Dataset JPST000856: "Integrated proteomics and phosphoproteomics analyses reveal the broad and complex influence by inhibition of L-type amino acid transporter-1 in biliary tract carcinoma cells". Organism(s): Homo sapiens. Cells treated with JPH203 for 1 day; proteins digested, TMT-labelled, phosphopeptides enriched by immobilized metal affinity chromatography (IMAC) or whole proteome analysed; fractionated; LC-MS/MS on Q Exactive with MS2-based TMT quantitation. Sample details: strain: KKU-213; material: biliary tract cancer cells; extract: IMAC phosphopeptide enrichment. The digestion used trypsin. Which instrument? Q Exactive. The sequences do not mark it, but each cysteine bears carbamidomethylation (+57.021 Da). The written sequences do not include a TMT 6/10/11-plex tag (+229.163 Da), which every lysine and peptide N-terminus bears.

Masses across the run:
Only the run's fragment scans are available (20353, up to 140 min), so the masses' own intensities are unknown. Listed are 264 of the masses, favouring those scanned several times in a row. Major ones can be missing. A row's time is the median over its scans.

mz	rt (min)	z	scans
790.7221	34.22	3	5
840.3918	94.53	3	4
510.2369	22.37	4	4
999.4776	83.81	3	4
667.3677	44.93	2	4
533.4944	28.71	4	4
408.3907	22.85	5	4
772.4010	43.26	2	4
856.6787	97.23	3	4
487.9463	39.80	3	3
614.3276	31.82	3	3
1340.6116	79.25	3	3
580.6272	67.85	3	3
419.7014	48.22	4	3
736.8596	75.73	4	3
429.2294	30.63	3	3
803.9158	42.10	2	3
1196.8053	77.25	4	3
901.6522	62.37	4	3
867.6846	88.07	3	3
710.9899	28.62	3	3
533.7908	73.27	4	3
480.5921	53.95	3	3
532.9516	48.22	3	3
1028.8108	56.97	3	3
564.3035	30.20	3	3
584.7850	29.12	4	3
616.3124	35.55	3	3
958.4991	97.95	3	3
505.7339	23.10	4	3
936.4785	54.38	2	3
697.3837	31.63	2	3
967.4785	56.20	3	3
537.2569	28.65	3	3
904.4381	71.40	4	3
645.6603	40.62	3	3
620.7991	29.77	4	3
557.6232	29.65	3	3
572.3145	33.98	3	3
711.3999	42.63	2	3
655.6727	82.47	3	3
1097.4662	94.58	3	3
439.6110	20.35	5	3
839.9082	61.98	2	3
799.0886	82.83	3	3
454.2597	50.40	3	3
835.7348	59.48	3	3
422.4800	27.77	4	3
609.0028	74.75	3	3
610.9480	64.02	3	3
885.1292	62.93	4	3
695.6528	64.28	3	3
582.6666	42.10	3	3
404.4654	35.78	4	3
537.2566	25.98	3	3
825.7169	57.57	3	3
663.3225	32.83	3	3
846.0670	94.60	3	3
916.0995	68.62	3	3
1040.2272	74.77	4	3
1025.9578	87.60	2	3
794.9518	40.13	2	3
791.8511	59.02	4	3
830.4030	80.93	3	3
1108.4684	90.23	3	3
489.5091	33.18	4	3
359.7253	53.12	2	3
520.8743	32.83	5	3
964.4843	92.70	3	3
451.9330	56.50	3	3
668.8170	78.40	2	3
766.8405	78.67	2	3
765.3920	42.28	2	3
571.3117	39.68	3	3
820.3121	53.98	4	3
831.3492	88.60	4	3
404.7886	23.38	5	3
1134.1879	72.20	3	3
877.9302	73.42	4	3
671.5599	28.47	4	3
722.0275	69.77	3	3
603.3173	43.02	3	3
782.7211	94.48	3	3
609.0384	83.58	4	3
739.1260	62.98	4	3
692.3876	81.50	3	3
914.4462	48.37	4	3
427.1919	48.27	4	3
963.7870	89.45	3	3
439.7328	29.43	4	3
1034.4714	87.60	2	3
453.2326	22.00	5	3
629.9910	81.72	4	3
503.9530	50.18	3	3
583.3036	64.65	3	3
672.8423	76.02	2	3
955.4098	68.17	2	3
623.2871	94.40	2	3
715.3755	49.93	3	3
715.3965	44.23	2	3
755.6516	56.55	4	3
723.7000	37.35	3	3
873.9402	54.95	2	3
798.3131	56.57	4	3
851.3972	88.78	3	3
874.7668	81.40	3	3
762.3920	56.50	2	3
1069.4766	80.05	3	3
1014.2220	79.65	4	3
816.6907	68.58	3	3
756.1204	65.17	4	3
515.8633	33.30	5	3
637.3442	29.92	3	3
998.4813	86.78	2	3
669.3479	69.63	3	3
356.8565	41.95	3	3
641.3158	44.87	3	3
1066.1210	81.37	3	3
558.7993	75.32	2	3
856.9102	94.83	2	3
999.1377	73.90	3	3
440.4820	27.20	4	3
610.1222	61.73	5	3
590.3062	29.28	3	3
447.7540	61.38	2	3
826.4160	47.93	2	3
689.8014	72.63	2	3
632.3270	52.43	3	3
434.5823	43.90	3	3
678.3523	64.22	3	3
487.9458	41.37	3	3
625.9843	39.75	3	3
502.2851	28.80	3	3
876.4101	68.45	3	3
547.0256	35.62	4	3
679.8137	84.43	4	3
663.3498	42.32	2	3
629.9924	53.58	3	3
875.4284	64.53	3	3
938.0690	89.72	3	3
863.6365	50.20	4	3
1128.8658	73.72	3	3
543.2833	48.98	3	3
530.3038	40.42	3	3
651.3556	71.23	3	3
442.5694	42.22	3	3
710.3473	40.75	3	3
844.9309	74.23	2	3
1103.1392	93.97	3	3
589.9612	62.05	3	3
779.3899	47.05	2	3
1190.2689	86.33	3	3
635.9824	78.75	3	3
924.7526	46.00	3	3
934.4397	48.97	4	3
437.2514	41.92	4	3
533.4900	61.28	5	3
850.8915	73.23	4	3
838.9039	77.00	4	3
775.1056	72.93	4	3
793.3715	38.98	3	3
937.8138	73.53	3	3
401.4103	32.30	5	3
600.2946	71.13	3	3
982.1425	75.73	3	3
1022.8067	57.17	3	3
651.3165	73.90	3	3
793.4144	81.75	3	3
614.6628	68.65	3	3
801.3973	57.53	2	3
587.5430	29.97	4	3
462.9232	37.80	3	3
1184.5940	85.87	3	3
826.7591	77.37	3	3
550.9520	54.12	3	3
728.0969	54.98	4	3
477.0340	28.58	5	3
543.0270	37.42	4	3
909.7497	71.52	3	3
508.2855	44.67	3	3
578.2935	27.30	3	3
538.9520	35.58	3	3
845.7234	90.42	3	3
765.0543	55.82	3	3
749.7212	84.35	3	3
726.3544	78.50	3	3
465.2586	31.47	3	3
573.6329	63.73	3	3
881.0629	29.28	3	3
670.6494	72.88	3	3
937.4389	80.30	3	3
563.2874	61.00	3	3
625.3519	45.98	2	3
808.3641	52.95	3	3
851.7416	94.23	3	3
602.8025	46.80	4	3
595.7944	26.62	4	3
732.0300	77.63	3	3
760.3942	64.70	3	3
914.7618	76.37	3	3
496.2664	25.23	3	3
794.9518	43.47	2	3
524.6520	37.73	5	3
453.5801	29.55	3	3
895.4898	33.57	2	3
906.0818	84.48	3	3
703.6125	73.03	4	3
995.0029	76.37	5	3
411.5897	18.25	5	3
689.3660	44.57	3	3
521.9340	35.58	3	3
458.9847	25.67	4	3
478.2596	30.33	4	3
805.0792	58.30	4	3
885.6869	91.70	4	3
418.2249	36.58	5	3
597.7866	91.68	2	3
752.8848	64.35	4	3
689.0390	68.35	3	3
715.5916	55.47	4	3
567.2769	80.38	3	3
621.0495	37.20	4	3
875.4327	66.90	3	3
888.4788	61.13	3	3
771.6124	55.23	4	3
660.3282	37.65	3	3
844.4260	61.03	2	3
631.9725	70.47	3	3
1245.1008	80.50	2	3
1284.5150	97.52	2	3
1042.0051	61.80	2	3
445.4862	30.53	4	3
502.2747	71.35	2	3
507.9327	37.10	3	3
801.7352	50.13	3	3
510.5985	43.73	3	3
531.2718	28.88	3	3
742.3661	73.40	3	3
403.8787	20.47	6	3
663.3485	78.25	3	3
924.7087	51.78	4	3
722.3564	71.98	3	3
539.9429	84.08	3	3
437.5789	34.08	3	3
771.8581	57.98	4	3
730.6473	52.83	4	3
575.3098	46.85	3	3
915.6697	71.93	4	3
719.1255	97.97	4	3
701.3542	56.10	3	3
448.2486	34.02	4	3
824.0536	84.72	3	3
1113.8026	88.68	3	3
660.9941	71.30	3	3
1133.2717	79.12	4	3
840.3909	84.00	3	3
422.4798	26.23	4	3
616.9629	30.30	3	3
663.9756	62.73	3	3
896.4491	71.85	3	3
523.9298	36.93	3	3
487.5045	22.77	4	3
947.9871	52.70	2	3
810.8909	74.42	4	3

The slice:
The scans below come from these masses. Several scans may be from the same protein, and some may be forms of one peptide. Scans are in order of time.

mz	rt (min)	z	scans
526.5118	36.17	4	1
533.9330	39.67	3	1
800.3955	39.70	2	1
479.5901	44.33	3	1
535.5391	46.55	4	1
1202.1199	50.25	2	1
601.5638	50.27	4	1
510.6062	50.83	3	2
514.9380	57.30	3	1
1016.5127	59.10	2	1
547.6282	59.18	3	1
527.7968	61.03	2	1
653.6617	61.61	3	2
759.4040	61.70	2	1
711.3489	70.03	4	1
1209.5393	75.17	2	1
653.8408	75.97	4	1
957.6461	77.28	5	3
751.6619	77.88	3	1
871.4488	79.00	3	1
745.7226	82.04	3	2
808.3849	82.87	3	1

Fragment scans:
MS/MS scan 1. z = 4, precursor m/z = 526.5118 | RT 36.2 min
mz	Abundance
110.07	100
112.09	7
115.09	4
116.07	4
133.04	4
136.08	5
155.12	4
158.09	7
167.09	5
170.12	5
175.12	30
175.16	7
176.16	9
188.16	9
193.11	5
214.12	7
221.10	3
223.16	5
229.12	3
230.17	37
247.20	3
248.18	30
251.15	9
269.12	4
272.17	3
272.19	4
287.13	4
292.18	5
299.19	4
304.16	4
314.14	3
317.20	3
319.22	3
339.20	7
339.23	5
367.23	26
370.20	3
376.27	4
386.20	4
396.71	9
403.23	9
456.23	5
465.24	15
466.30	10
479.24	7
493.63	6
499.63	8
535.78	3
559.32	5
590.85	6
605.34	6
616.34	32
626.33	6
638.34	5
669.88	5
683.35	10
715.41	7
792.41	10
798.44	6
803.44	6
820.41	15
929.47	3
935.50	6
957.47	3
Peak labels: 110.07 -> H immonium | 112.09 -> R-NH3 immonium | 133.04 -> C(cam) immonium | 158.09 -> y1-NH3+ | 175.12 -> y1+ | 214.12 -> internal-VGG | 223.16 -> internal-HL-CO | 229.12 -> internal-VE | 230.17 -> intact tag | 251.15 -> internal-HL | 287.13 -> y2-NH3+ | 304.16 -> y2+ | 339.23 -> a1+ | 367.23 -> b1+ | 386.20 -> y3-NH3+ | 403.23 -> y3+ | 466.30 -> b2+ | 479.24 -> b6++ | 535.78 -> b7++ | 559.32 -> y5+ | 616.34 -> y6+ | 626.33 -> b3+ | 683.35 -> b4+ | 715.41 -> y7+ | 792.41 -> a5+ | 798.44 -> y8-H3PO4+ | 820.41 -> b5+ | 929.47 -> a6+ | 935.50 -> y9-H3PO4+ | 957.47 -> b6+
Best hit: HVCGHHLHT(ph)VGGVVER
Conf.: 0.99
Other candidates: n/a

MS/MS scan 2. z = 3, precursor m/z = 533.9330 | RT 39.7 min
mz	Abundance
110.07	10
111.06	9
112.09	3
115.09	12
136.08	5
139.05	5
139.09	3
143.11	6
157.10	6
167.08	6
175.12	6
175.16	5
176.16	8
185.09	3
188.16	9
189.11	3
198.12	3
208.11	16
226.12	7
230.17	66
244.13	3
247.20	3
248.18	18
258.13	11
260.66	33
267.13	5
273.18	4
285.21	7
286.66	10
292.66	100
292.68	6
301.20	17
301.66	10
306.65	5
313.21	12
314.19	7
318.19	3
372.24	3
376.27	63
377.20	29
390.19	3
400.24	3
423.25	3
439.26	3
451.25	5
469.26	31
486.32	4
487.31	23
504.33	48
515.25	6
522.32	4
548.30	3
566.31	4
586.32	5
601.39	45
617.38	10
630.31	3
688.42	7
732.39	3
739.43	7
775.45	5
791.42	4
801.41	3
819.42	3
Peak labels: 230.17 -> intact tag | 292.68 -> y3-NH3++ | 301.20 -> y3++ | 376.27 -> y1+ | 377.20 -> b1+ | 400.24 -> b2-CH4SO+ | 486.32 -> y2-H2O+ | 487.31 -> y2-NH3+ | 504.33 -> y2+ | 601.39 -> y3+ | 630.31 -> b4-H3PO4+ | 688.42 -> y4+ | 775.45 -> y5+
Best hit: M(ox)SS(ph)PPSSPQK
Conf.: 0.80
Other candidates: M(ox)S(ph)SPPSSPQK (0.15)

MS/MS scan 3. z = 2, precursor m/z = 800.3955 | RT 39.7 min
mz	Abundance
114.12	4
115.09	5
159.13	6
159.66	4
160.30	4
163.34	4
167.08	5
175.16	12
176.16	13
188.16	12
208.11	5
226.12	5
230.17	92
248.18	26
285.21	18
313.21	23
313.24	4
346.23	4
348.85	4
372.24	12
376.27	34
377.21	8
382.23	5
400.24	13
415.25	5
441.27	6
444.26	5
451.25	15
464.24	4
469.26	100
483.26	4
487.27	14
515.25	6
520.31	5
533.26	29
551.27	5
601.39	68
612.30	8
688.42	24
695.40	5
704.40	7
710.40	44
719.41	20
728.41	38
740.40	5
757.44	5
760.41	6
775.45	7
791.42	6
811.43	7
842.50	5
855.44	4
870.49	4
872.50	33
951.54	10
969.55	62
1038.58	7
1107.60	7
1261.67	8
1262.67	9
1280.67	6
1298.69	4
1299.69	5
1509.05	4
Peak labels: 230.17 -> intact tag | 376.27 -> y1+ | 377.21 -> b1+ | 400.24 -> b2-CH4SO+ | 464.24 -> b2+ | 533.26 -> b3-H3PO4+ | 601.39 -> y3+ | 612.30 -> y9++ | 688.42 -> y4+ | 757.44 -> y5-H2O+ | 775.45 -> y5+ | 872.50 -> y6+ | 951.54 -> y7-H2O+ | 969.55 -> y7+ | 1038.58 -> y8-H3PO4+
Best hit: M(ox)SS(ph)PPSSPQK
Conf.: 0.99
Other candidates: n/a

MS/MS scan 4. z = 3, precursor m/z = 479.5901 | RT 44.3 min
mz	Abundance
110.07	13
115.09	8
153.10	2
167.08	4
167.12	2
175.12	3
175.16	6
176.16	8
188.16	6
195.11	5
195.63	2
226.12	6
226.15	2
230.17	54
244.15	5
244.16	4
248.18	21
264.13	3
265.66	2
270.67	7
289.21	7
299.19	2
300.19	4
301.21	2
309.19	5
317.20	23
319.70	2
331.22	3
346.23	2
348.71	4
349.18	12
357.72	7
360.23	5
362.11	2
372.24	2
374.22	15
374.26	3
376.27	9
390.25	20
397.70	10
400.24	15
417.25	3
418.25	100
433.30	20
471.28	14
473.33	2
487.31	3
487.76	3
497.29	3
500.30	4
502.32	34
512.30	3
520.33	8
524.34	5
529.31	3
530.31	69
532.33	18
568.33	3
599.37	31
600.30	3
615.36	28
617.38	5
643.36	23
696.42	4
Peak labels: 167.12 -> internal-PP-CO | 195.11 -> internal-PP | 226.12 -> internal-PQ | 230.17 -> intact tag | 289.21 -> a1+ | 300.19 -> y4-H3PO4++ | 317.20 -> b1+ | 348.71 -> y5-H3PO4++ | 349.18 -> y4++ | 362.11 -> internal-PPS(ph) | 376.27 -> y1+ | 390.25 -> a2+ | 397.70 -> y5++ | 400.24 -> b2-H2O+ | 418.25 -> b2+ | 433.30 -> y2+ | 487.31 -> a3+ | 497.29 -> b3-H2O+ | 502.32 -> y3-H3PO4+ | 599.37 -> y4-H3PO4+ | 600.30 -> y3+ | 615.36 -> a4+ | 643.36 -> b4+ | 696.42 -> y5-H3PO4+
Best hit: STPQPPS(ph)GK
Conf.: 0.99
Other candidates: n/a

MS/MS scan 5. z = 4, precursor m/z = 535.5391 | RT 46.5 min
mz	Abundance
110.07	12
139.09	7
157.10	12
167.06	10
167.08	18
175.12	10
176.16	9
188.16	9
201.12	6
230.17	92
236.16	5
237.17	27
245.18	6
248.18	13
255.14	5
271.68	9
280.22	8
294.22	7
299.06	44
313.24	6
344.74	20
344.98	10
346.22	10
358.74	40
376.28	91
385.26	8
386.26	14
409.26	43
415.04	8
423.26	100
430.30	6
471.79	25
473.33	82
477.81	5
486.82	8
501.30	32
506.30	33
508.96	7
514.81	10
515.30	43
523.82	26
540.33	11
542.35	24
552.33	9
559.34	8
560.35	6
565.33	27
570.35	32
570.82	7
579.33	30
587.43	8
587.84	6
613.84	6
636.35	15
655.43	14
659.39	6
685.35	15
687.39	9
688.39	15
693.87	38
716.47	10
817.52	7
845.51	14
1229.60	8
Peak labels: 230.17 -> intact tag | 237.17 -> y2++ | 271.68 -> y3-H3PO4++ | 294.22 -> b1++ | 358.74 -> b2++ | 376.28 -> y1+ | 423.26 -> b3++ | 471.79 -> b4++ | 473.33 -> y2+ | 506.30 -> b5-H2O++ | 515.30 -> b5++ | 542.35 -> y3-H3PO4+ | 570.82 -> b6-NH3++ | 579.33 -> b6++ | 587.43 -> b1+ | 636.35 -> b7++ | 655.43 -> y4-H3PO4+ | 685.35 -> b8-NH3++ | 693.87 -> b8++ | 716.47 -> b2+ | 817.52 -> a3+ | 845.51 -> b3+
Best hit: KEEPSQNDIS(ph)PK
Conf.: 0.99
Other candidates: n/a

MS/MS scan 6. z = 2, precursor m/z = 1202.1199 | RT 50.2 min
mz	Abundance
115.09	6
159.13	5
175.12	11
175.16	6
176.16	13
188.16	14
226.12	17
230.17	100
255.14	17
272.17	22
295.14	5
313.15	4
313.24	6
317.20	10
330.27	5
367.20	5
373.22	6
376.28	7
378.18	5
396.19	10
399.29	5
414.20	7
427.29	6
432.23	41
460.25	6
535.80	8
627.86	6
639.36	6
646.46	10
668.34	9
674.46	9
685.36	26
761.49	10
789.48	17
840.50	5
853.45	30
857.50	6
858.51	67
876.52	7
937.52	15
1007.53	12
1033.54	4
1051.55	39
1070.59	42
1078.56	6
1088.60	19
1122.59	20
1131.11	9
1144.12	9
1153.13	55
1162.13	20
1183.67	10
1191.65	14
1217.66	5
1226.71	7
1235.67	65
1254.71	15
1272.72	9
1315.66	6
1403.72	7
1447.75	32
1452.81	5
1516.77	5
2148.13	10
Peak labels: 175.12 -> y1+ | 226.12 -> internal-PQ | 230.17 -> intact tag | 255.14 -> y2-NH3+ | 272.17 -> y2+ | 295.14 -> internal-PQS-H2O | 313.15 -> internal-PQS | 317.20 -> b1+ | 367.20 -> internal-APTP | 373.22 -> y3+ | 414.20 -> internal-PQST | 432.23 -> b2+ | 460.25 -> y4+ | 668.34 -> y6-NH3+ | 685.36 -> y6+ | 761.49 -> a3+ | 789.48 -> b3+ | 853.45 -> y8+ | 858.51 -> b4-H3PO4+ | 937.52 -> y16-H3PO4++ | 1033.54 -> y10-H2O+ | 1051.55 -> y10+ | 1070.59 -> b6-H3PO4+ | 1122.59 -> y11+ | 1153.13 -> parent-H3PO4++ | 1183.67 -> b7-H3PO4+ | 1217.66 -> y12-H2O+ | 1235.67 -> y12+ | 1254.71 -> b8-H3PO4+ | 1447.75 -> y14+ | 1452.81 -> b10-H3PO4+ | 1516.77 -> y15-H3PO4+
Best hit: SDKS(ph)PDLAPTPAPQSTPR
Conf.: 0.99
Other candidates: n/a

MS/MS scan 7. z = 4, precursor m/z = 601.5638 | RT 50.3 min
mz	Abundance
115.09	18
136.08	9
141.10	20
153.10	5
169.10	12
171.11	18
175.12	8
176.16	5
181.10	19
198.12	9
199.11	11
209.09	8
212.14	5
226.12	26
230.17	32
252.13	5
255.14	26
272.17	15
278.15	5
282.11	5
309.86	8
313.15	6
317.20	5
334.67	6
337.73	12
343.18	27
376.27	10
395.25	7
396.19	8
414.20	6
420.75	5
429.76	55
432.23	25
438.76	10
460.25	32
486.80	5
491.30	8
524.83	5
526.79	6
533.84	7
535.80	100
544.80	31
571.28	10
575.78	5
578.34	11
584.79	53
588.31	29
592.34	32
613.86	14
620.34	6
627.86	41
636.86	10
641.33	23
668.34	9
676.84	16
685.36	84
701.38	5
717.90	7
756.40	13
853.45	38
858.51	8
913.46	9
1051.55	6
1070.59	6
Same neutral mass as scan 6, at another charge and at about the same time. The peaks in common include scan 6's b1+, b2+, y1+, y2+, y4+, y6+, y8+ and y10+.
Peak labels: 141.10 -> internal-AP-CO | 169.10 -> internal-AP | 171.11 -> internal-PT-CO | 175.12 -> y1+ | 181.10 -> internal-PT-H2O | 198.12 -> internal-PQ-CO | 199.11 -> internal-PT | 226.12 -> internal-PQ | 230.17 -> intact tag | 255.14 -> y2-NH3+ | 272.17 -> y2+ | 313.15 -> internal-PQS | 317.20 -> b1+ | 334.67 -> y6-NH3++ | 343.18 -> y6++ | 395.25 -> b3++ | 414.20 -> internal-PQST | 429.76 -> b4-H3PO4++ | 432.23 -> b2+ | 460.25 -> y4+ | 535.80 -> b6-H3PO4++ | 571.28 -> y5-NH3+ | 575.78 -> b6-H2O++ | 584.79 -> b6++ | 588.31 -> y5+ | 592.34 -> b7-H3PO4++ | 627.86 -> b8-H3PO4++ | 641.33 -> b7++ | 668.34 -> y6-NH3+ | 676.84 -> b8++ | 685.36 -> y6+ | 756.40 -> y7+ | 853.45 -> y8+ | 858.51 -> b4-H3PO4+ | 1051.55 -> y10+ | 1070.59 -> b6-H3PO4+
Best hit: SDKS(ph)PDLAPTPAPQSTPR
Conf.: 0.99
Other candidates: n/a

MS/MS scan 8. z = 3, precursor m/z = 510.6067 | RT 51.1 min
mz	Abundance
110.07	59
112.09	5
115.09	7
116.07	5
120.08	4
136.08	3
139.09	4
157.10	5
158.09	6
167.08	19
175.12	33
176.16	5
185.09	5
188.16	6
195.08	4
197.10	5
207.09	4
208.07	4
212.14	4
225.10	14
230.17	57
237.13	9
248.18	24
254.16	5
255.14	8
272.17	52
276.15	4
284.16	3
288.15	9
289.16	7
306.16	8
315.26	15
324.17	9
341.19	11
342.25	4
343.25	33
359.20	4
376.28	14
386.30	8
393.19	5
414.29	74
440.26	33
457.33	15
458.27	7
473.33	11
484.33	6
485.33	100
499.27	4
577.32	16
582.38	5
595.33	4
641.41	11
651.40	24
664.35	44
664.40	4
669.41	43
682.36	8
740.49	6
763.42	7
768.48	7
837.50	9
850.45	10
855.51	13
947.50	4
Peak labels: 110.07 -> H immonium | 112.09 -> R-NH3 immonium | 157.10 -> internal-PS-CO | 158.09 -> y1-NH3+ | 167.08 -> internal-PS-H2O | 175.12 -> y1+ | 185.09 -> internal-PS | 197.10 -> internal-SH-CO | 207.09 -> internal-SH-H2O | 225.10 -> internal-SH | 230.17 -> intact tag | 237.13 -> internal-HV | 254.16 -> y2-H2O+ | 255.14 -> y2-NH3+ | 272.17 -> y2+ | 284.16 -> internal-PSV | 289.16 -> y5-H3PO4++ | 306.16 -> internal-VSH-H2O | 315.26 -> a1+ | 324.17 -> internal-VSH | 341.19 -> y3-H3PO4+ | 343.25 -> b1+ | 386.30 -> a2+ | 414.29 -> b2+ | 440.26 -> y4-H3PO4+ | 457.33 -> a3+ | 485.33 -> b3+ | 577.32 -> y5-H3PO4+ | 582.38 -> b4+ | 641.41 -> a5+ | 651.40 -> b5-H2O+ | 664.35 -> y6-H3PO4+ | 669.41 -> b5+ | 740.49 -> a6+ | 763.42 -> y7-H3PO4+ | 768.48 -> b6+ | 837.50 -> b7-H2O+ | 850.45 -> y8-H3PO4+ | 855.51 -> b7+ | 947.50 -> y9-H3PO4+
Best hit: LAAPSVSHVS(ph)PR
Conf.: 0.98
Other candidates: n/a

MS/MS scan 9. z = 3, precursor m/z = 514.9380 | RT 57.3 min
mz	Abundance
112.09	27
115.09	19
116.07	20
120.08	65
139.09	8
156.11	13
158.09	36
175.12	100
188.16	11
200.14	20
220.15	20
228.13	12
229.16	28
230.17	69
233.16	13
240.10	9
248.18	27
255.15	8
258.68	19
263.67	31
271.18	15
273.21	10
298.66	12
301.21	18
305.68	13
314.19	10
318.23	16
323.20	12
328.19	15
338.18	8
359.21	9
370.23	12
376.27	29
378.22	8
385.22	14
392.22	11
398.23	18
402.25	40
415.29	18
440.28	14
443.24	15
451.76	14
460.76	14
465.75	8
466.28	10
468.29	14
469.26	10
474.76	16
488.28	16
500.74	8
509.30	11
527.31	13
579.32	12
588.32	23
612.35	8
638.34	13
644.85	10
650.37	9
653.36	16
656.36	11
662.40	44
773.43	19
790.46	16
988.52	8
Peak labels: 112.09 -> R-NH3 immonium | 120.08 -> F immonium | 158.09 -> y1-NH3+ | 175.12 -> y1+ | 200.14 -> internal-IN-CO | 228.13 -> internal-IN | 229.16 -> b2++ | 230.17 -> intact tag | 263.67 -> b3-H3PO4++ | 271.18 -> y2-NH3+ | 273.21 -> a1+ | 301.21 -> b1+ | 328.19 -> b4-H3PO4++ | 385.22 -> y3-NH3+ | 392.22 -> b5-H3PO4++ | 402.25 -> y3+ | 440.28 -> b2-NH3+ | 465.75 -> b6-H3PO4++ | 579.32 -> b8-H3PO4++ | 662.40 -> y5+ | 773.43 -> y6-NH3+ | 790.46 -> y6+ | 988.52 -> y8-H3PO4+
Best hit: ARS(ph)EQFINLR
Conf.: 0.99
Other candidates: n/a

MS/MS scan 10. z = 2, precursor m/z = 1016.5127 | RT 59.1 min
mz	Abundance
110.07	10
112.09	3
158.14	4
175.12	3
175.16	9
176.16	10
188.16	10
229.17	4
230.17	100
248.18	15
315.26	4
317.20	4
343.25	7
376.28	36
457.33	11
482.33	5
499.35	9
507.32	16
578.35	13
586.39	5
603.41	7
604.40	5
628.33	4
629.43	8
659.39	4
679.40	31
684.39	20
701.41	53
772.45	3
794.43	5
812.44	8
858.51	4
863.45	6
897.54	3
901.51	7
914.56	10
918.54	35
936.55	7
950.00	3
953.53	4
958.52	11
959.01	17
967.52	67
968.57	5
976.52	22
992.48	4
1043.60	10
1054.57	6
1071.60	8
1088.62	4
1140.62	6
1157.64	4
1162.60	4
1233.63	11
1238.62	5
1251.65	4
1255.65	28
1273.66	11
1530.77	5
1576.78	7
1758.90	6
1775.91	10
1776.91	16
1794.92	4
Peak labels: 112.09 -> R-NH3 immonium | 230.17 -> intact tag | 315.26 -> a1+ | 343.25 -> b1+ | 376.28 -> y1+ | 482.33 -> b2-NH3+ | 499.35 -> b2+ | 507.32 -> y2+ | 578.35 -> y3+ | 586.39 -> b3+ | 628.33 -> b10-H3PO4++ | 679.40 -> y4+ | 684.39 -> b4-NH3+ | 701.41 -> b4+ | 772.45 -> b5+ | 794.43 -> y5+ | 812.44 -> b6-NH3+ | 863.45 -> y6-H3PO4+ | 967.52 -> parent-H3PO4++ | 992.48 -> y7-H3PO4+ | 1043.60 -> a8+ | 1054.57 -> b8-NH3+ | 1071.60 -> b8+ | 1140.62 -> b9-H3PO4+ | 1162.60 -> y9-H3PO4+ | 1233.63 -> y10-H3PO4+ | 1255.65 -> b10-H3PO4+
Best hit: LRSDAGLES(ph)DTAMK
Conf.: 0.98
Other candidates: n/a

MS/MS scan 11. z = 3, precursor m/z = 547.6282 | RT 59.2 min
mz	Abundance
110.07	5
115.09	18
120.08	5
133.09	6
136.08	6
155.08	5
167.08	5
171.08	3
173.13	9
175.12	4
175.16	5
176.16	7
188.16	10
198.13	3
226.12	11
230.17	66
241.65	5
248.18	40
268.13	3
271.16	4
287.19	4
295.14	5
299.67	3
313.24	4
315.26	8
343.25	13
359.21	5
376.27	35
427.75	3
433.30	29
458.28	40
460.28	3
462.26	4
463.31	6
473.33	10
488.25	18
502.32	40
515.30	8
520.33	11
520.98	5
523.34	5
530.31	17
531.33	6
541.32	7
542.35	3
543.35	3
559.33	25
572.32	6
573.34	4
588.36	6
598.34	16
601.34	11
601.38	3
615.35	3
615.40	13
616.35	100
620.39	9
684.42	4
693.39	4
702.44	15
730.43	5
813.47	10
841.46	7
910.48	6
Peak labels: 155.08 -> internal-GP | 226.12 -> internal-PQ | 230.17 -> intact tag | 315.26 -> a1+ | 343.25 -> b1+ | 376.27 -> y1+ | 433.30 -> y2+ | 458.28 -> b2+ | 502.32 -> y3-H3PO4+ | 531.33 -> a3+ | 541.32 -> b3-H2O+ | 559.33 -> b3+ | 588.36 -> a4+ | 598.34 -> b4-H2O+ | 615.40 -> y4-H3PO4+ | 616.35 -> b4+ | 702.44 -> y5-H3PO4+ | 813.47 -> a6+ | 841.46 -> b6+ | 910.48 -> b7-H2O+
Best hit: LDTGPQSLS(ph)GK
Conf.: 0.85
Other candidates: LDTGPQS(ph)LSGK (0.10)

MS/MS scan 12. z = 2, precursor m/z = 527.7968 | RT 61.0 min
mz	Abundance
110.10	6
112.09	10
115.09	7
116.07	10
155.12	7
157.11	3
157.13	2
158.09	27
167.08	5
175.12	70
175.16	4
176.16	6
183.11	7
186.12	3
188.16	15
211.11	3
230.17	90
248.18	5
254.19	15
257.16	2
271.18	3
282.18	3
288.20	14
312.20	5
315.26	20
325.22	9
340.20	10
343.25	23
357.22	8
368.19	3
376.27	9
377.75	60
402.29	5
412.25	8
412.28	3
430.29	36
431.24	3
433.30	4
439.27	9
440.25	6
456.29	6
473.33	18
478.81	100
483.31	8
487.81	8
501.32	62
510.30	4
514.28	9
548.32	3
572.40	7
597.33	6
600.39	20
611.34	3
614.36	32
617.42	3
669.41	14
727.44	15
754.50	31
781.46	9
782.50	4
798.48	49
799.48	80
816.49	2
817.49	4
Peak labels: 112.09 -> R-NH3 immonium | 157.11 -> y1-H2O+ | 158.09 -> y1-NH3+ | 175.12 -> y1+ | 230.17 -> intact tag | 271.18 -> y2-NH3+ | 288.20 -> y2+ | 315.26 -> a1+ | 343.25 -> b1+ | 357.22 -> y3-H3PO4+ | 402.29 -> a2+ | 412.28 -> b2-H2O+ | 430.29 -> b2+ | 456.29 -> y4-H3PO4+ | 473.33 -> a3+ | 478.81 -> parent-H3PO4++ | 483.31 -> b3-H2O+ | 501.32 -> b3+ | 572.40 -> a4+ | 600.39 -> b4+ | 614.36 -> y6-H3PO4+ | 669.41 -> b5-H3PO4+
Best hit: LSAVS(ph)LR
Conf.: 0.99
Other candidates: n/a

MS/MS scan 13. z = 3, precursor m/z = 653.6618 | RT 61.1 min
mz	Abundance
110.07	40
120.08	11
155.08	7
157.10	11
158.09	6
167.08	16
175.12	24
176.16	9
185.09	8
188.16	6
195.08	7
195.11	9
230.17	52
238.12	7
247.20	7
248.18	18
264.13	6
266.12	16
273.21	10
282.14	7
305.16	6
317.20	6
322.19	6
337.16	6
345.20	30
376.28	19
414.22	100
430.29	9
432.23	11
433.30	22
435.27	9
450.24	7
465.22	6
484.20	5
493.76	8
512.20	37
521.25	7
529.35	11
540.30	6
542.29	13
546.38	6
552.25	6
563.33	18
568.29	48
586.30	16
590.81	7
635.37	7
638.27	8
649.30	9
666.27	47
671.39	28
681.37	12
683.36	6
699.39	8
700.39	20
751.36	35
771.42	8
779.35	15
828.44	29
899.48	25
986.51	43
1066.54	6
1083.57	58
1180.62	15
Peak labels: 110.07 -> H immonium | 120.08 -> F immonium | 155.08 -> internal-PG | 157.10 -> internal-PS-CO | 158.09 -> y1-NH3+ | 167.08 -> internal-PS-H2O | 175.12 -> y1+ | 185.09 -> internal-PS | 195.11 -> internal-PP | 230.17 -> intact tag | 264.13 -> internal-PPS-H2O | 266.12 -> internal-HQ | 282.14 -> internal-PPS | 305.16 -> y2-NH3+ | 317.20 -> a1+ | 322.19 -> y2+ | 337.16 -> internal-AHQ | 345.20 -> b1+ | 414.22 -> b2-H3PO4+ | 435.27 -> y3+ | 450.24 -> y8++ | 484.20 -> a2+ | 493.76 -> y9++ | 512.20 -> b2+ | 521.25 -> internal-PSAGAH | 542.29 -> y10++ | 563.33 -> y4+ | 568.29 -> b4-H3PO4+ | 590.81 -> y11++ | 638.27 -> a4+ | 666.27 -> b4+ | 681.37 -> b5-H3PO4+ | 683.36 -> y5-NH3+ | 700.39 -> y5+ | 751.36 -> a5+ | 771.42 -> y6+ | 779.35 -> b5+ | 828.44 -> y7+ | 899.48 -> y8+ | 986.51 -> y9+ | 1066.54 -> y10-NH3+ | 1083.57 -> y10+ | 1180.62 -> y11+
Best hit: DS(ph)PGIPPSAGAHQLFR
Conf.: 0.99
Other candidates: n/a

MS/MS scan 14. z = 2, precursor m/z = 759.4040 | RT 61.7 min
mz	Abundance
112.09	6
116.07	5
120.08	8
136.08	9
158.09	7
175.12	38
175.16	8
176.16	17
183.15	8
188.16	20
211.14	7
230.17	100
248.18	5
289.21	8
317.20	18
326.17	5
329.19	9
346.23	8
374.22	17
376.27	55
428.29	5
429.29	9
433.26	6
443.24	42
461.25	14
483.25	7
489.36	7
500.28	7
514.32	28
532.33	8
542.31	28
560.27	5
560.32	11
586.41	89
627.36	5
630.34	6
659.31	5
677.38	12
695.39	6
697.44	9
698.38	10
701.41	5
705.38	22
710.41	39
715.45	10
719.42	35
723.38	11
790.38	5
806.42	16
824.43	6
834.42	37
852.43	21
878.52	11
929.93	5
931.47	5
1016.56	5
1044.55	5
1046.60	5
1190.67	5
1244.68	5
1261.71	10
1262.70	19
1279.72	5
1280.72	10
Peak labels: 136.08 -> Y immonium | 183.15 -> internal-PL-CO | 211.14 -> internal-PL | 230.17 -> intact tag | 289.21 -> a1+ | 317.20 -> b1+ | 346.23 -> a2+ | 374.22 -> b2+ | 376.27 -> y1+ | 443.24 -> b3-H3PO4+ | 489.36 -> y2+ | 542.31 -> b4-H3PO4+ | 586.41 -> y3+ | 697.44 -> y4-H2O+ | 705.38 -> b5-H3PO4+ | 710.41 -> parent-H3PO4++ | 715.45 -> y4+ | 834.42 -> b6-H3PO4+ | 878.52 -> y5+ | 931.47 -> b7-H3PO4+ | 1044.55 -> b8-H3PO4+ | 1046.60 -> y7-H3PO4+
Best hit: SGS(ph)VYEPLK
Conf.: 0.99
Other candidates: n/a

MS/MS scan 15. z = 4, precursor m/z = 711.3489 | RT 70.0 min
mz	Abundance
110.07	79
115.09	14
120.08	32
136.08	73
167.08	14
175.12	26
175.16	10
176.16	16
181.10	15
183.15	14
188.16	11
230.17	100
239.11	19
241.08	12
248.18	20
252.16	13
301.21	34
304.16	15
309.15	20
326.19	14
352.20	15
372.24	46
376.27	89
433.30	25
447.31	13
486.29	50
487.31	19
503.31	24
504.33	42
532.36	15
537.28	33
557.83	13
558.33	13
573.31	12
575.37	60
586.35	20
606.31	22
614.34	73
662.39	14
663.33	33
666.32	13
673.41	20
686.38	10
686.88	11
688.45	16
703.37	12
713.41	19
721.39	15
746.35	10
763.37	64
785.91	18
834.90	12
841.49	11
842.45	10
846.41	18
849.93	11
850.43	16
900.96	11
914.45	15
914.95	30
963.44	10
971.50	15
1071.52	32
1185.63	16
Peak labels: 110.07 -> H immonium | 120.08 -> F immonium | 175.12 -> y1+ | 230.17 -> intact tag | 301.21 -> b1+ | 352.20 -> internal-TLH | 372.24 -> b2+ | 486.29 -> b3+ | 537.28 -> y4+ | 586.35 -> a4+ | 614.34 -> b4+ | 666.32 -> y5+ | 703.37 -> b11-H2O++ | 713.41 -> b5+ | 746.35 -> y6-NH3+ | 763.37 -> y6+ | 842.45 -> b6+ | 846.41 -> y7-H3PO4+ | 971.50 -> b7+ | 1071.52 -> y9-H3PO4+ | 1185.63 -> b9+
Best hit: AANQVEETLHTHLPQT(ph)PETNFR
Conf.: 0.98
Other candidates: n/a

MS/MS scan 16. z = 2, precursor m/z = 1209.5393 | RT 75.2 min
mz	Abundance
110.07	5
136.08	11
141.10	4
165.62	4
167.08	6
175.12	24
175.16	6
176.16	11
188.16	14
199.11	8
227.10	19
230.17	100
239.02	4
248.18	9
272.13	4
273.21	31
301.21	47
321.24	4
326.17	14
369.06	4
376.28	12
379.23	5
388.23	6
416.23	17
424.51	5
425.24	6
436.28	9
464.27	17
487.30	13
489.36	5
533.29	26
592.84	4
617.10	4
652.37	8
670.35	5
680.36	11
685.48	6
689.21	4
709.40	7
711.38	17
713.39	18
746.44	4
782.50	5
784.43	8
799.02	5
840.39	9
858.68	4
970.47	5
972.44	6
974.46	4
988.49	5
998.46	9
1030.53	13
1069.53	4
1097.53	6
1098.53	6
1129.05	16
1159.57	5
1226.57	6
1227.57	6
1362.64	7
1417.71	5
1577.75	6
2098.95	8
Peak labels: 136.08 -> Y immonium | 175.12 -> y1+ | 230.17 -> intact tag | 272.13 -> y2-NH3+ | 273.21 -> a1+ | 301.21 -> b1+ | 326.17 -> internal-PEV | 388.23 -> y3+ | 425.24 -> internal-PEVV | 436.28 -> a2+ | 464.27 -> b2+ | 487.30 -> y4+ | 533.29 -> b3-H3PO4+ | 680.36 -> b4-H3PO4+ | 713.39 -> y6+ | 784.43 -> y7+ | 840.39 -> b5-H3PO4+ | 998.46 -> b7-H3PO4+ | 1030.53 -> y9-CH4SO+ | 1097.53 -> b8-H3PO4+ | 1098.53 -> b8-H3PO4+ 13C | 1159.57 -> y10-CH4SO+ | 1226.57 -> b9-H3PO4+ | 1227.57 -> b9-H3PO4+ 13C
Best hit: AYS(ph)FCGTVEYM(ox)APEVVNR
Conf.: 0.98
Other candidates: n/a

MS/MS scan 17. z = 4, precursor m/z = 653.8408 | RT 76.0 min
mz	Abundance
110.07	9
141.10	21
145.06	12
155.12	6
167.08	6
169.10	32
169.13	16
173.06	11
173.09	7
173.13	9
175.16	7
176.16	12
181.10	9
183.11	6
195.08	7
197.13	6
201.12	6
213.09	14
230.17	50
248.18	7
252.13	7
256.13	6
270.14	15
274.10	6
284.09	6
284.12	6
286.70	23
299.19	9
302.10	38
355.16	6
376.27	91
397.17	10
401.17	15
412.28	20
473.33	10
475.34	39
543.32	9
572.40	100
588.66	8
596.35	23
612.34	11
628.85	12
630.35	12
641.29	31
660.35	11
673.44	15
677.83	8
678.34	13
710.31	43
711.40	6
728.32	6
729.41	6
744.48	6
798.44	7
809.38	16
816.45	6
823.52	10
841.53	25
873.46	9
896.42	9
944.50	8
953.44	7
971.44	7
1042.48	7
Peak labels: 141.10 -> internal-PA-CO | 145.06 -> internal-SG | 169.10 -> internal-PA | 169.13 -> internal-VP-CO | 173.06 -> internal-N(deam)G | 173.09 -> internal-AT | 173.13 -> internal-TV-CO | 183.11 -> internal-TV-H2O | 197.13 -> internal-VP | 201.12 -> internal-TV | 230.17 -> intact tag | 252.13 -> internal-PAT-H2O | 270.14 -> internal-PAT | 284.09 -> internal-N(deam)GE-H2O | 286.70 -> y3++ | 302.10 -> internal-N(deam)GE | 376.27 -> y1+ | 397.17 -> b1+ | 401.17 -> internal-VN(deam)GE | 412.28 -> b2-H3PO4+ | 475.34 -> y2+ | 543.32 -> b3-H3PO4+ | 572.40 -> y3+ | 612.34 -> y10-H2O++ | 630.35 -> b4-H3PO4+ | 641.29 -> b3+ | 673.44 -> y4+ | 710.31 -> b4-H2O+ | 728.32 -> b4+ | 729.41 -> b5-H3PO4+ | 744.48 -> y5+ | 809.38 -> b5-H2O+ | 816.45 -> b6-H3PO4+ | 823.52 -> y6-H2O+ | 841.53 -> y6+ | 873.46 -> b7-H3PO4+ | 896.42 -> b6-H2O+ | 944.50 -> b8-H3PO4+ | 953.44 -> b7-H2O+ | 971.44 -> b7+ | 1042.48 -> b8+
Best hit: S(ph)LMSVSGAETVN(deam)GEVPATPVK
Conf.: 0.45
Other candidates: S(ph)LMSVSGAETVNGEVPATPVK as its M+1 isotope (0.45)

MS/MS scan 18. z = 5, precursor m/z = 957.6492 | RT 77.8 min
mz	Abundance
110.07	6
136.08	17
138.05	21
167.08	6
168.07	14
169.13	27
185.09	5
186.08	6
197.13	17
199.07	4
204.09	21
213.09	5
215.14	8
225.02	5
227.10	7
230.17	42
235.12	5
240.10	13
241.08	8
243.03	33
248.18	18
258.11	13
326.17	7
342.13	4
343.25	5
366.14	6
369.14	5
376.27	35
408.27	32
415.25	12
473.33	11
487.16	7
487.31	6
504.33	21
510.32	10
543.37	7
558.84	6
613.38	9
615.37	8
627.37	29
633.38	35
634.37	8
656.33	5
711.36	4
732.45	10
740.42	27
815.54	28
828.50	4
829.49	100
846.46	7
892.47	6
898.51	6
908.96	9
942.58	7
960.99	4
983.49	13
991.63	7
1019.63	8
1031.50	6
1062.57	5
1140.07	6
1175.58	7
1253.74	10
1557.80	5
Peak labels: 110.07 -> H immonium | 169.13 -> internal-PV-CO | 185.09 -> internal-PD-CO | 197.13 -> internal-PV | 213.09 -> internal-PD | 227.10 -> internal-PE | 230.17 -> intact tag | 235.12 -> internal-PH | 240.10 -> internal-EQ-H2O | 258.11 -> internal-EQ | 326.17 -> internal-PVE | 342.13 -> internal-EPD | 343.25 -> b1+ | 376.27 -> y1+ | 408.27 -> b3++ | 415.25 -> y5++ | 487.16 -> internal-PDCN | 487.31 -> y2-NH3+ | 504.33 -> y2+ | 510.32 -> b5++ | 558.84 -> b6++ | 615.37 -> y3-H2O+ | 627.37 -> b7++ | 633.38 -> y3+ | 732.45 -> y4+ | 740.42 -> b9++ | 815.54 -> b3+ | 829.49 -> y5+ | 846.46 -> b11++ | 942.58 -> y6+ | 983.49 -> b13++ | 991.63 -> a5+ | 1019.63 -> b5+ | 1253.74 -> b7+
Best hit: LKN(deam)GFPHPEPDCNPS(ph)EAAS(ph)EESNSEIEQEIPVEQK
Conf.: 0.90
Other candidates: n/a

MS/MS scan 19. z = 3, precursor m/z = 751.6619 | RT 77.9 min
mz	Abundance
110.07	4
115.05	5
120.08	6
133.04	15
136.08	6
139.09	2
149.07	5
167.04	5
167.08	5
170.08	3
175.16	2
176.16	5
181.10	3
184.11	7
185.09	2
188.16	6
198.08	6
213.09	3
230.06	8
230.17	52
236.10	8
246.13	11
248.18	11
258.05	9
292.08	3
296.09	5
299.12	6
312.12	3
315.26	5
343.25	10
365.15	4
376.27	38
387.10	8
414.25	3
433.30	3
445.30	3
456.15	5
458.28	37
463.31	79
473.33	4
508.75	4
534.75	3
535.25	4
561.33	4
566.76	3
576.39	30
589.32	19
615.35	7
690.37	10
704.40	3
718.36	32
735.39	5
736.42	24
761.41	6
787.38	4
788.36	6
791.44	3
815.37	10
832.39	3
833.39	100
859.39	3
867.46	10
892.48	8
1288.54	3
Peak labels: 133.04 -> C(cam) immonium | 185.09 -> internal-DP-CO | 213.09 -> internal-DP | 230.17 -> intact tag | 292.08 -> internal-MC | 315.26 -> a1+ | 343.25 -> b1+ | 376.27 -> y1+ | 445.30 -> y2-H2O+ | 458.28 -> b2+ | 463.31 -> y2+ | 561.33 -> a3+ | 576.39 -> y3+ | 589.32 -> b3+ | 690.37 -> a4+ | 718.36 -> b4+ | 736.42 -> y4+ | 815.37 -> b5-H2O+ | 833.39 -> b5+ | 867.46 -> y5+ | 1288.54 -> b9-H3PO4+
Best hit: LDMEDPS(ph)CEMCLSK
Conf.: 0.99
Other candidates: n/a

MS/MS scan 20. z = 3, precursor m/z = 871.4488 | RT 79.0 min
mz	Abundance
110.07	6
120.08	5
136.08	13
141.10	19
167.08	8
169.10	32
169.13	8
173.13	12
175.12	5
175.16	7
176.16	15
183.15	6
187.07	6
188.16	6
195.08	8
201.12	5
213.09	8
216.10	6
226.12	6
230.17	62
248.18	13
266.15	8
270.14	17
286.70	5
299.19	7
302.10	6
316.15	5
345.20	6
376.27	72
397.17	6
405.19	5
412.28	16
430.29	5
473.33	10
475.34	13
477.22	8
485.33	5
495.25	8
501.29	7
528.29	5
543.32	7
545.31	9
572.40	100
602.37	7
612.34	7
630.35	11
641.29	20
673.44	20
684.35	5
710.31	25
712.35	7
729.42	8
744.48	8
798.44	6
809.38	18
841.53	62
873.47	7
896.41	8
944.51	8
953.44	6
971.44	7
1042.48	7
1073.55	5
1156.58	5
Peak labels: 141.10 -> internal-PA-CO | 169.10 -> internal-PA | 173.13 -> internal-TV-CO | 187.07 -> internal-GE | 201.12 -> internal-TV | 216.10 -> internal-SGA | 230.17 -> intact tag | 270.14 -> internal-PAT | 286.70 -> y3++ | 302.10 -> internal-N(deam)GE | 316.15 -> internal-TVN(deam) | 376.27 -> y1+ | 397.17 -> b1+ | 412.28 -> b2-H3PO4+ | 475.34 -> y2+ | 543.32 -> b3-H3PO4+ | 572.40 -> y3+ | 630.35 -> b4-H3PO4+ | 641.29 -> b3+ | 673.44 -> y4+ | 710.31 -> b4-H2O+ | 729.42 -> b5-H3PO4+ | 744.48 -> y5+ | 809.38 -> b5-H2O+ | 841.53 -> y6+ | 873.47 -> b7-H3PO4+ | 896.41 -> b6-H2O+ | 944.51 -> b8-H3PO4+ | 953.44 -> b7-H2O+ | 971.44 -> b7+ | 1042.48 -> b8+ | 1073.55 -> b9-H3PO4+
Best hit: S(ph)LMSVSGAETVN(deam)GEVPATPVK
Conf.: 0.70
Other candidates: S(ph)LMSVSGAETVNGEVPATPVK as its M+1 isotope (0.20)

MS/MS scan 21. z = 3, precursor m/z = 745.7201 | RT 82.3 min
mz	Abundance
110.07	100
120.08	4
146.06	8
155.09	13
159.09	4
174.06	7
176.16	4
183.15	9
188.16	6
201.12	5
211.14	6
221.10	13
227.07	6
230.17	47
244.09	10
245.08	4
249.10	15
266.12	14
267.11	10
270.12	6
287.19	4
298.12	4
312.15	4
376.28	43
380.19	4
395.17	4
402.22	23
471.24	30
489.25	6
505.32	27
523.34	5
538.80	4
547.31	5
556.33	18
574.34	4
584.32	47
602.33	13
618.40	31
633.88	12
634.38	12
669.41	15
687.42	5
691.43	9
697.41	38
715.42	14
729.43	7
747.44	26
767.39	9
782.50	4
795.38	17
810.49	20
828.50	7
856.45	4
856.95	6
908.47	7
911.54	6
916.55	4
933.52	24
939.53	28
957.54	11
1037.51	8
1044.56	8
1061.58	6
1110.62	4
Peak labels: 110.07 -> H immonium | 159.09 -> W immonium | 230.17 -> intact tag | 249.10 -> internal-EH-H2O | 266.12 -> internal-HQ | 267.11 -> internal-EH | 287.19 -> b1+ | 376.28 -> y1+ | 380.19 -> internal-LEH | 395.17 -> internal-EHQ | 402.22 -> b2+ | 471.24 -> b3-H3PO4+ | 505.32 -> y2+ | 538.80 -> b8-H3PO4++ | 584.32 -> b4-H3PO4+ | 618.40 -> y3+ | 697.41 -> b5-H3PO4+ | 729.43 -> y4-H2O+ | 747.44 -> y4+ | 767.39 -> a5+ | 795.38 -> b5+ | 810.49 -> b6-H3PO4+ | 908.47 -> b6+ | 933.52 -> y5+ | 939.53 -> b7-H3PO4+ | 1037.51 -> b7+ | 1044.56 -> y6-NH3+ | 1061.58 -> y6+
Best hit: GDS(ph)LILEHQWELEK
Conf.: 0.99
Other candidates: n/a

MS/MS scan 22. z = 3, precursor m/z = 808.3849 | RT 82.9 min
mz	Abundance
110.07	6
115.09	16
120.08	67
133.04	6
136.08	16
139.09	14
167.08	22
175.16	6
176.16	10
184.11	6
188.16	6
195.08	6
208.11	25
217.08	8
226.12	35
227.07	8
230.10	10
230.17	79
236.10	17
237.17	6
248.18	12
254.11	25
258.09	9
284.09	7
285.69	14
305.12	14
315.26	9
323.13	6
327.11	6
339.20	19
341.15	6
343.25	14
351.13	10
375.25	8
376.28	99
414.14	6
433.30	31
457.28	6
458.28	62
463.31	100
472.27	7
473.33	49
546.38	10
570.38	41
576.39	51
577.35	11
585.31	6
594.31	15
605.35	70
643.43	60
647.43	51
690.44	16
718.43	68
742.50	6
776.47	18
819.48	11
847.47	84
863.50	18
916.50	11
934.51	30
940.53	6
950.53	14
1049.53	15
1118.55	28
Peak labels: 120.08 -> F immonium | 133.04 -> C(cam) immonium | 217.08 -> internal-ES | 230.10 -> internal-PC-CO | 230.17 -> intact tag | 258.09 -> internal-PC | 315.26 -> a1+ | 343.25 -> b1+ | 376.28 -> y1+ | 458.28 -> b2+ | 463.31 -> y2+ | 576.39 -> y3+ | 577.35 -> a3+ | 605.35 -> b3+ | 647.43 -> y4+ | 690.44 -> a4+ | 718.43 -> b4+ | 776.47 -> y5+ | 819.48 -> a5+ | 847.47 -> b5+ | 863.50 -> y6+ | 916.50 -> b6-H2O+ | 934.51 -> b6+ | 950.53 -> y7+ | 1049.53 -> b7+ | 1118.55 -> b8-H3PO4+
Best hit: LDFIESDS(ph)PCSSEALSK
Conf.: 0.99
Other candidates: n/a

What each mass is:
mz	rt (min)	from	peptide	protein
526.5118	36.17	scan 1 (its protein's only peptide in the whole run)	HVCGHHLHT(ph)VGGVVER	RELL1 (rests on one peptide)
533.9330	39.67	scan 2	M(ox)SS(ph)PPSSPQK (site uncertain)	FNDC3A
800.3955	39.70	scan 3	M(ox)SS(ph)PPSSPQK	FNDC3A
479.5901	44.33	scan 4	STPQPPS(ph)GK	GTF2F1
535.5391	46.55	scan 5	KEEPSQNDIS(ph)PK	DDX21
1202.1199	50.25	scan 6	SDKS(ph)PDLAPTPAPQSTPR	EIF2A
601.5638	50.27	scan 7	SDKS(ph)PDLAPTPAPQSTPR	EIF2A
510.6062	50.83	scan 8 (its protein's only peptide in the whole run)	LAAPSVSHVS(ph)PR	ATRIP (rests on one peptide)
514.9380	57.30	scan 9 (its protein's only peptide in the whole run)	ARS(ph)EQFINLR	CAPN1 (rests on one peptide)
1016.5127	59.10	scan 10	LRSDAGLES(ph)DTAMK	DDX21
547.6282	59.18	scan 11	LDTGPQSLS(ph)GK (site uncertain)	GTF2F1
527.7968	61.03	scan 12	LSAVS(ph)LR	SNX17
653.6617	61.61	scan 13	DS(ph)PGIPPSAGAHQLFR	RPS6KA1
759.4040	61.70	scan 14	SGS(ph)VYEPLK	PHKB
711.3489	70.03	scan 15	AANQVEETLHTHLPQT(ph)PETNFR	ZMYM4
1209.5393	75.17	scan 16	AYS(ph)FCGTVEYM(ox)APEVVNR	RPS6KA1 (or a close relative)
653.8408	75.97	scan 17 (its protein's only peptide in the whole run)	S(ph)LMSVSGAETVN(deam)GEVPATPVK (uncertain)	RELL1 (rests on one peptide)
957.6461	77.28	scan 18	LKN(deam)GFPHPEPDCNPS(ph)EAAS(ph)EESNSEIEQEIPVEQK	DDX21
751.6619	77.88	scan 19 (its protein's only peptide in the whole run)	LDMEDPS(ph)CEMCLSK	ACVR1B (rests on one peptide)
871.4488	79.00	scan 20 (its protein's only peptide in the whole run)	S(ph)LMSVSGAETVN(deam)GEVPATPVK (uncertain)	RELL1 (rests on one peptide)
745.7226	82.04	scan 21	GDS(ph)LILEHQWELEK	KIF1B
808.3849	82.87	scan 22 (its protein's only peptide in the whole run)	LDFIESDS(ph)PCSSEALSK	EIF4G3 (rests on one peptide)

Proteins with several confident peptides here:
- Scans 1, 17 and 20: 2 peptides of RELT-like protein 1 (RELL1, Q8IUW5). These scans cover residues 174-189 and 244-264 of its 271 residues.
- Scans 4 and 11: 2 peptides of General transcription factor IIF subunit 1 (GTF2F1, P35269). These scans cover residues 425-444 of its 517 residues.
- Scans 5, 10 and 18: 3 peptides of Nucleolar RNA helicase 2 (DDX21, Q9NR30). These scans cover residues 5-18, 80-91 and 150-184 of its 783 residues.
- Scans 13 and 16: 2 peptides of Ribosomal protein S6 kinase alpha-1 (RPS6KA1, Q15418). These scans cover residues 219-236 and 362-377 of its 735 residues. 1 of the peptides could also come from a close relative.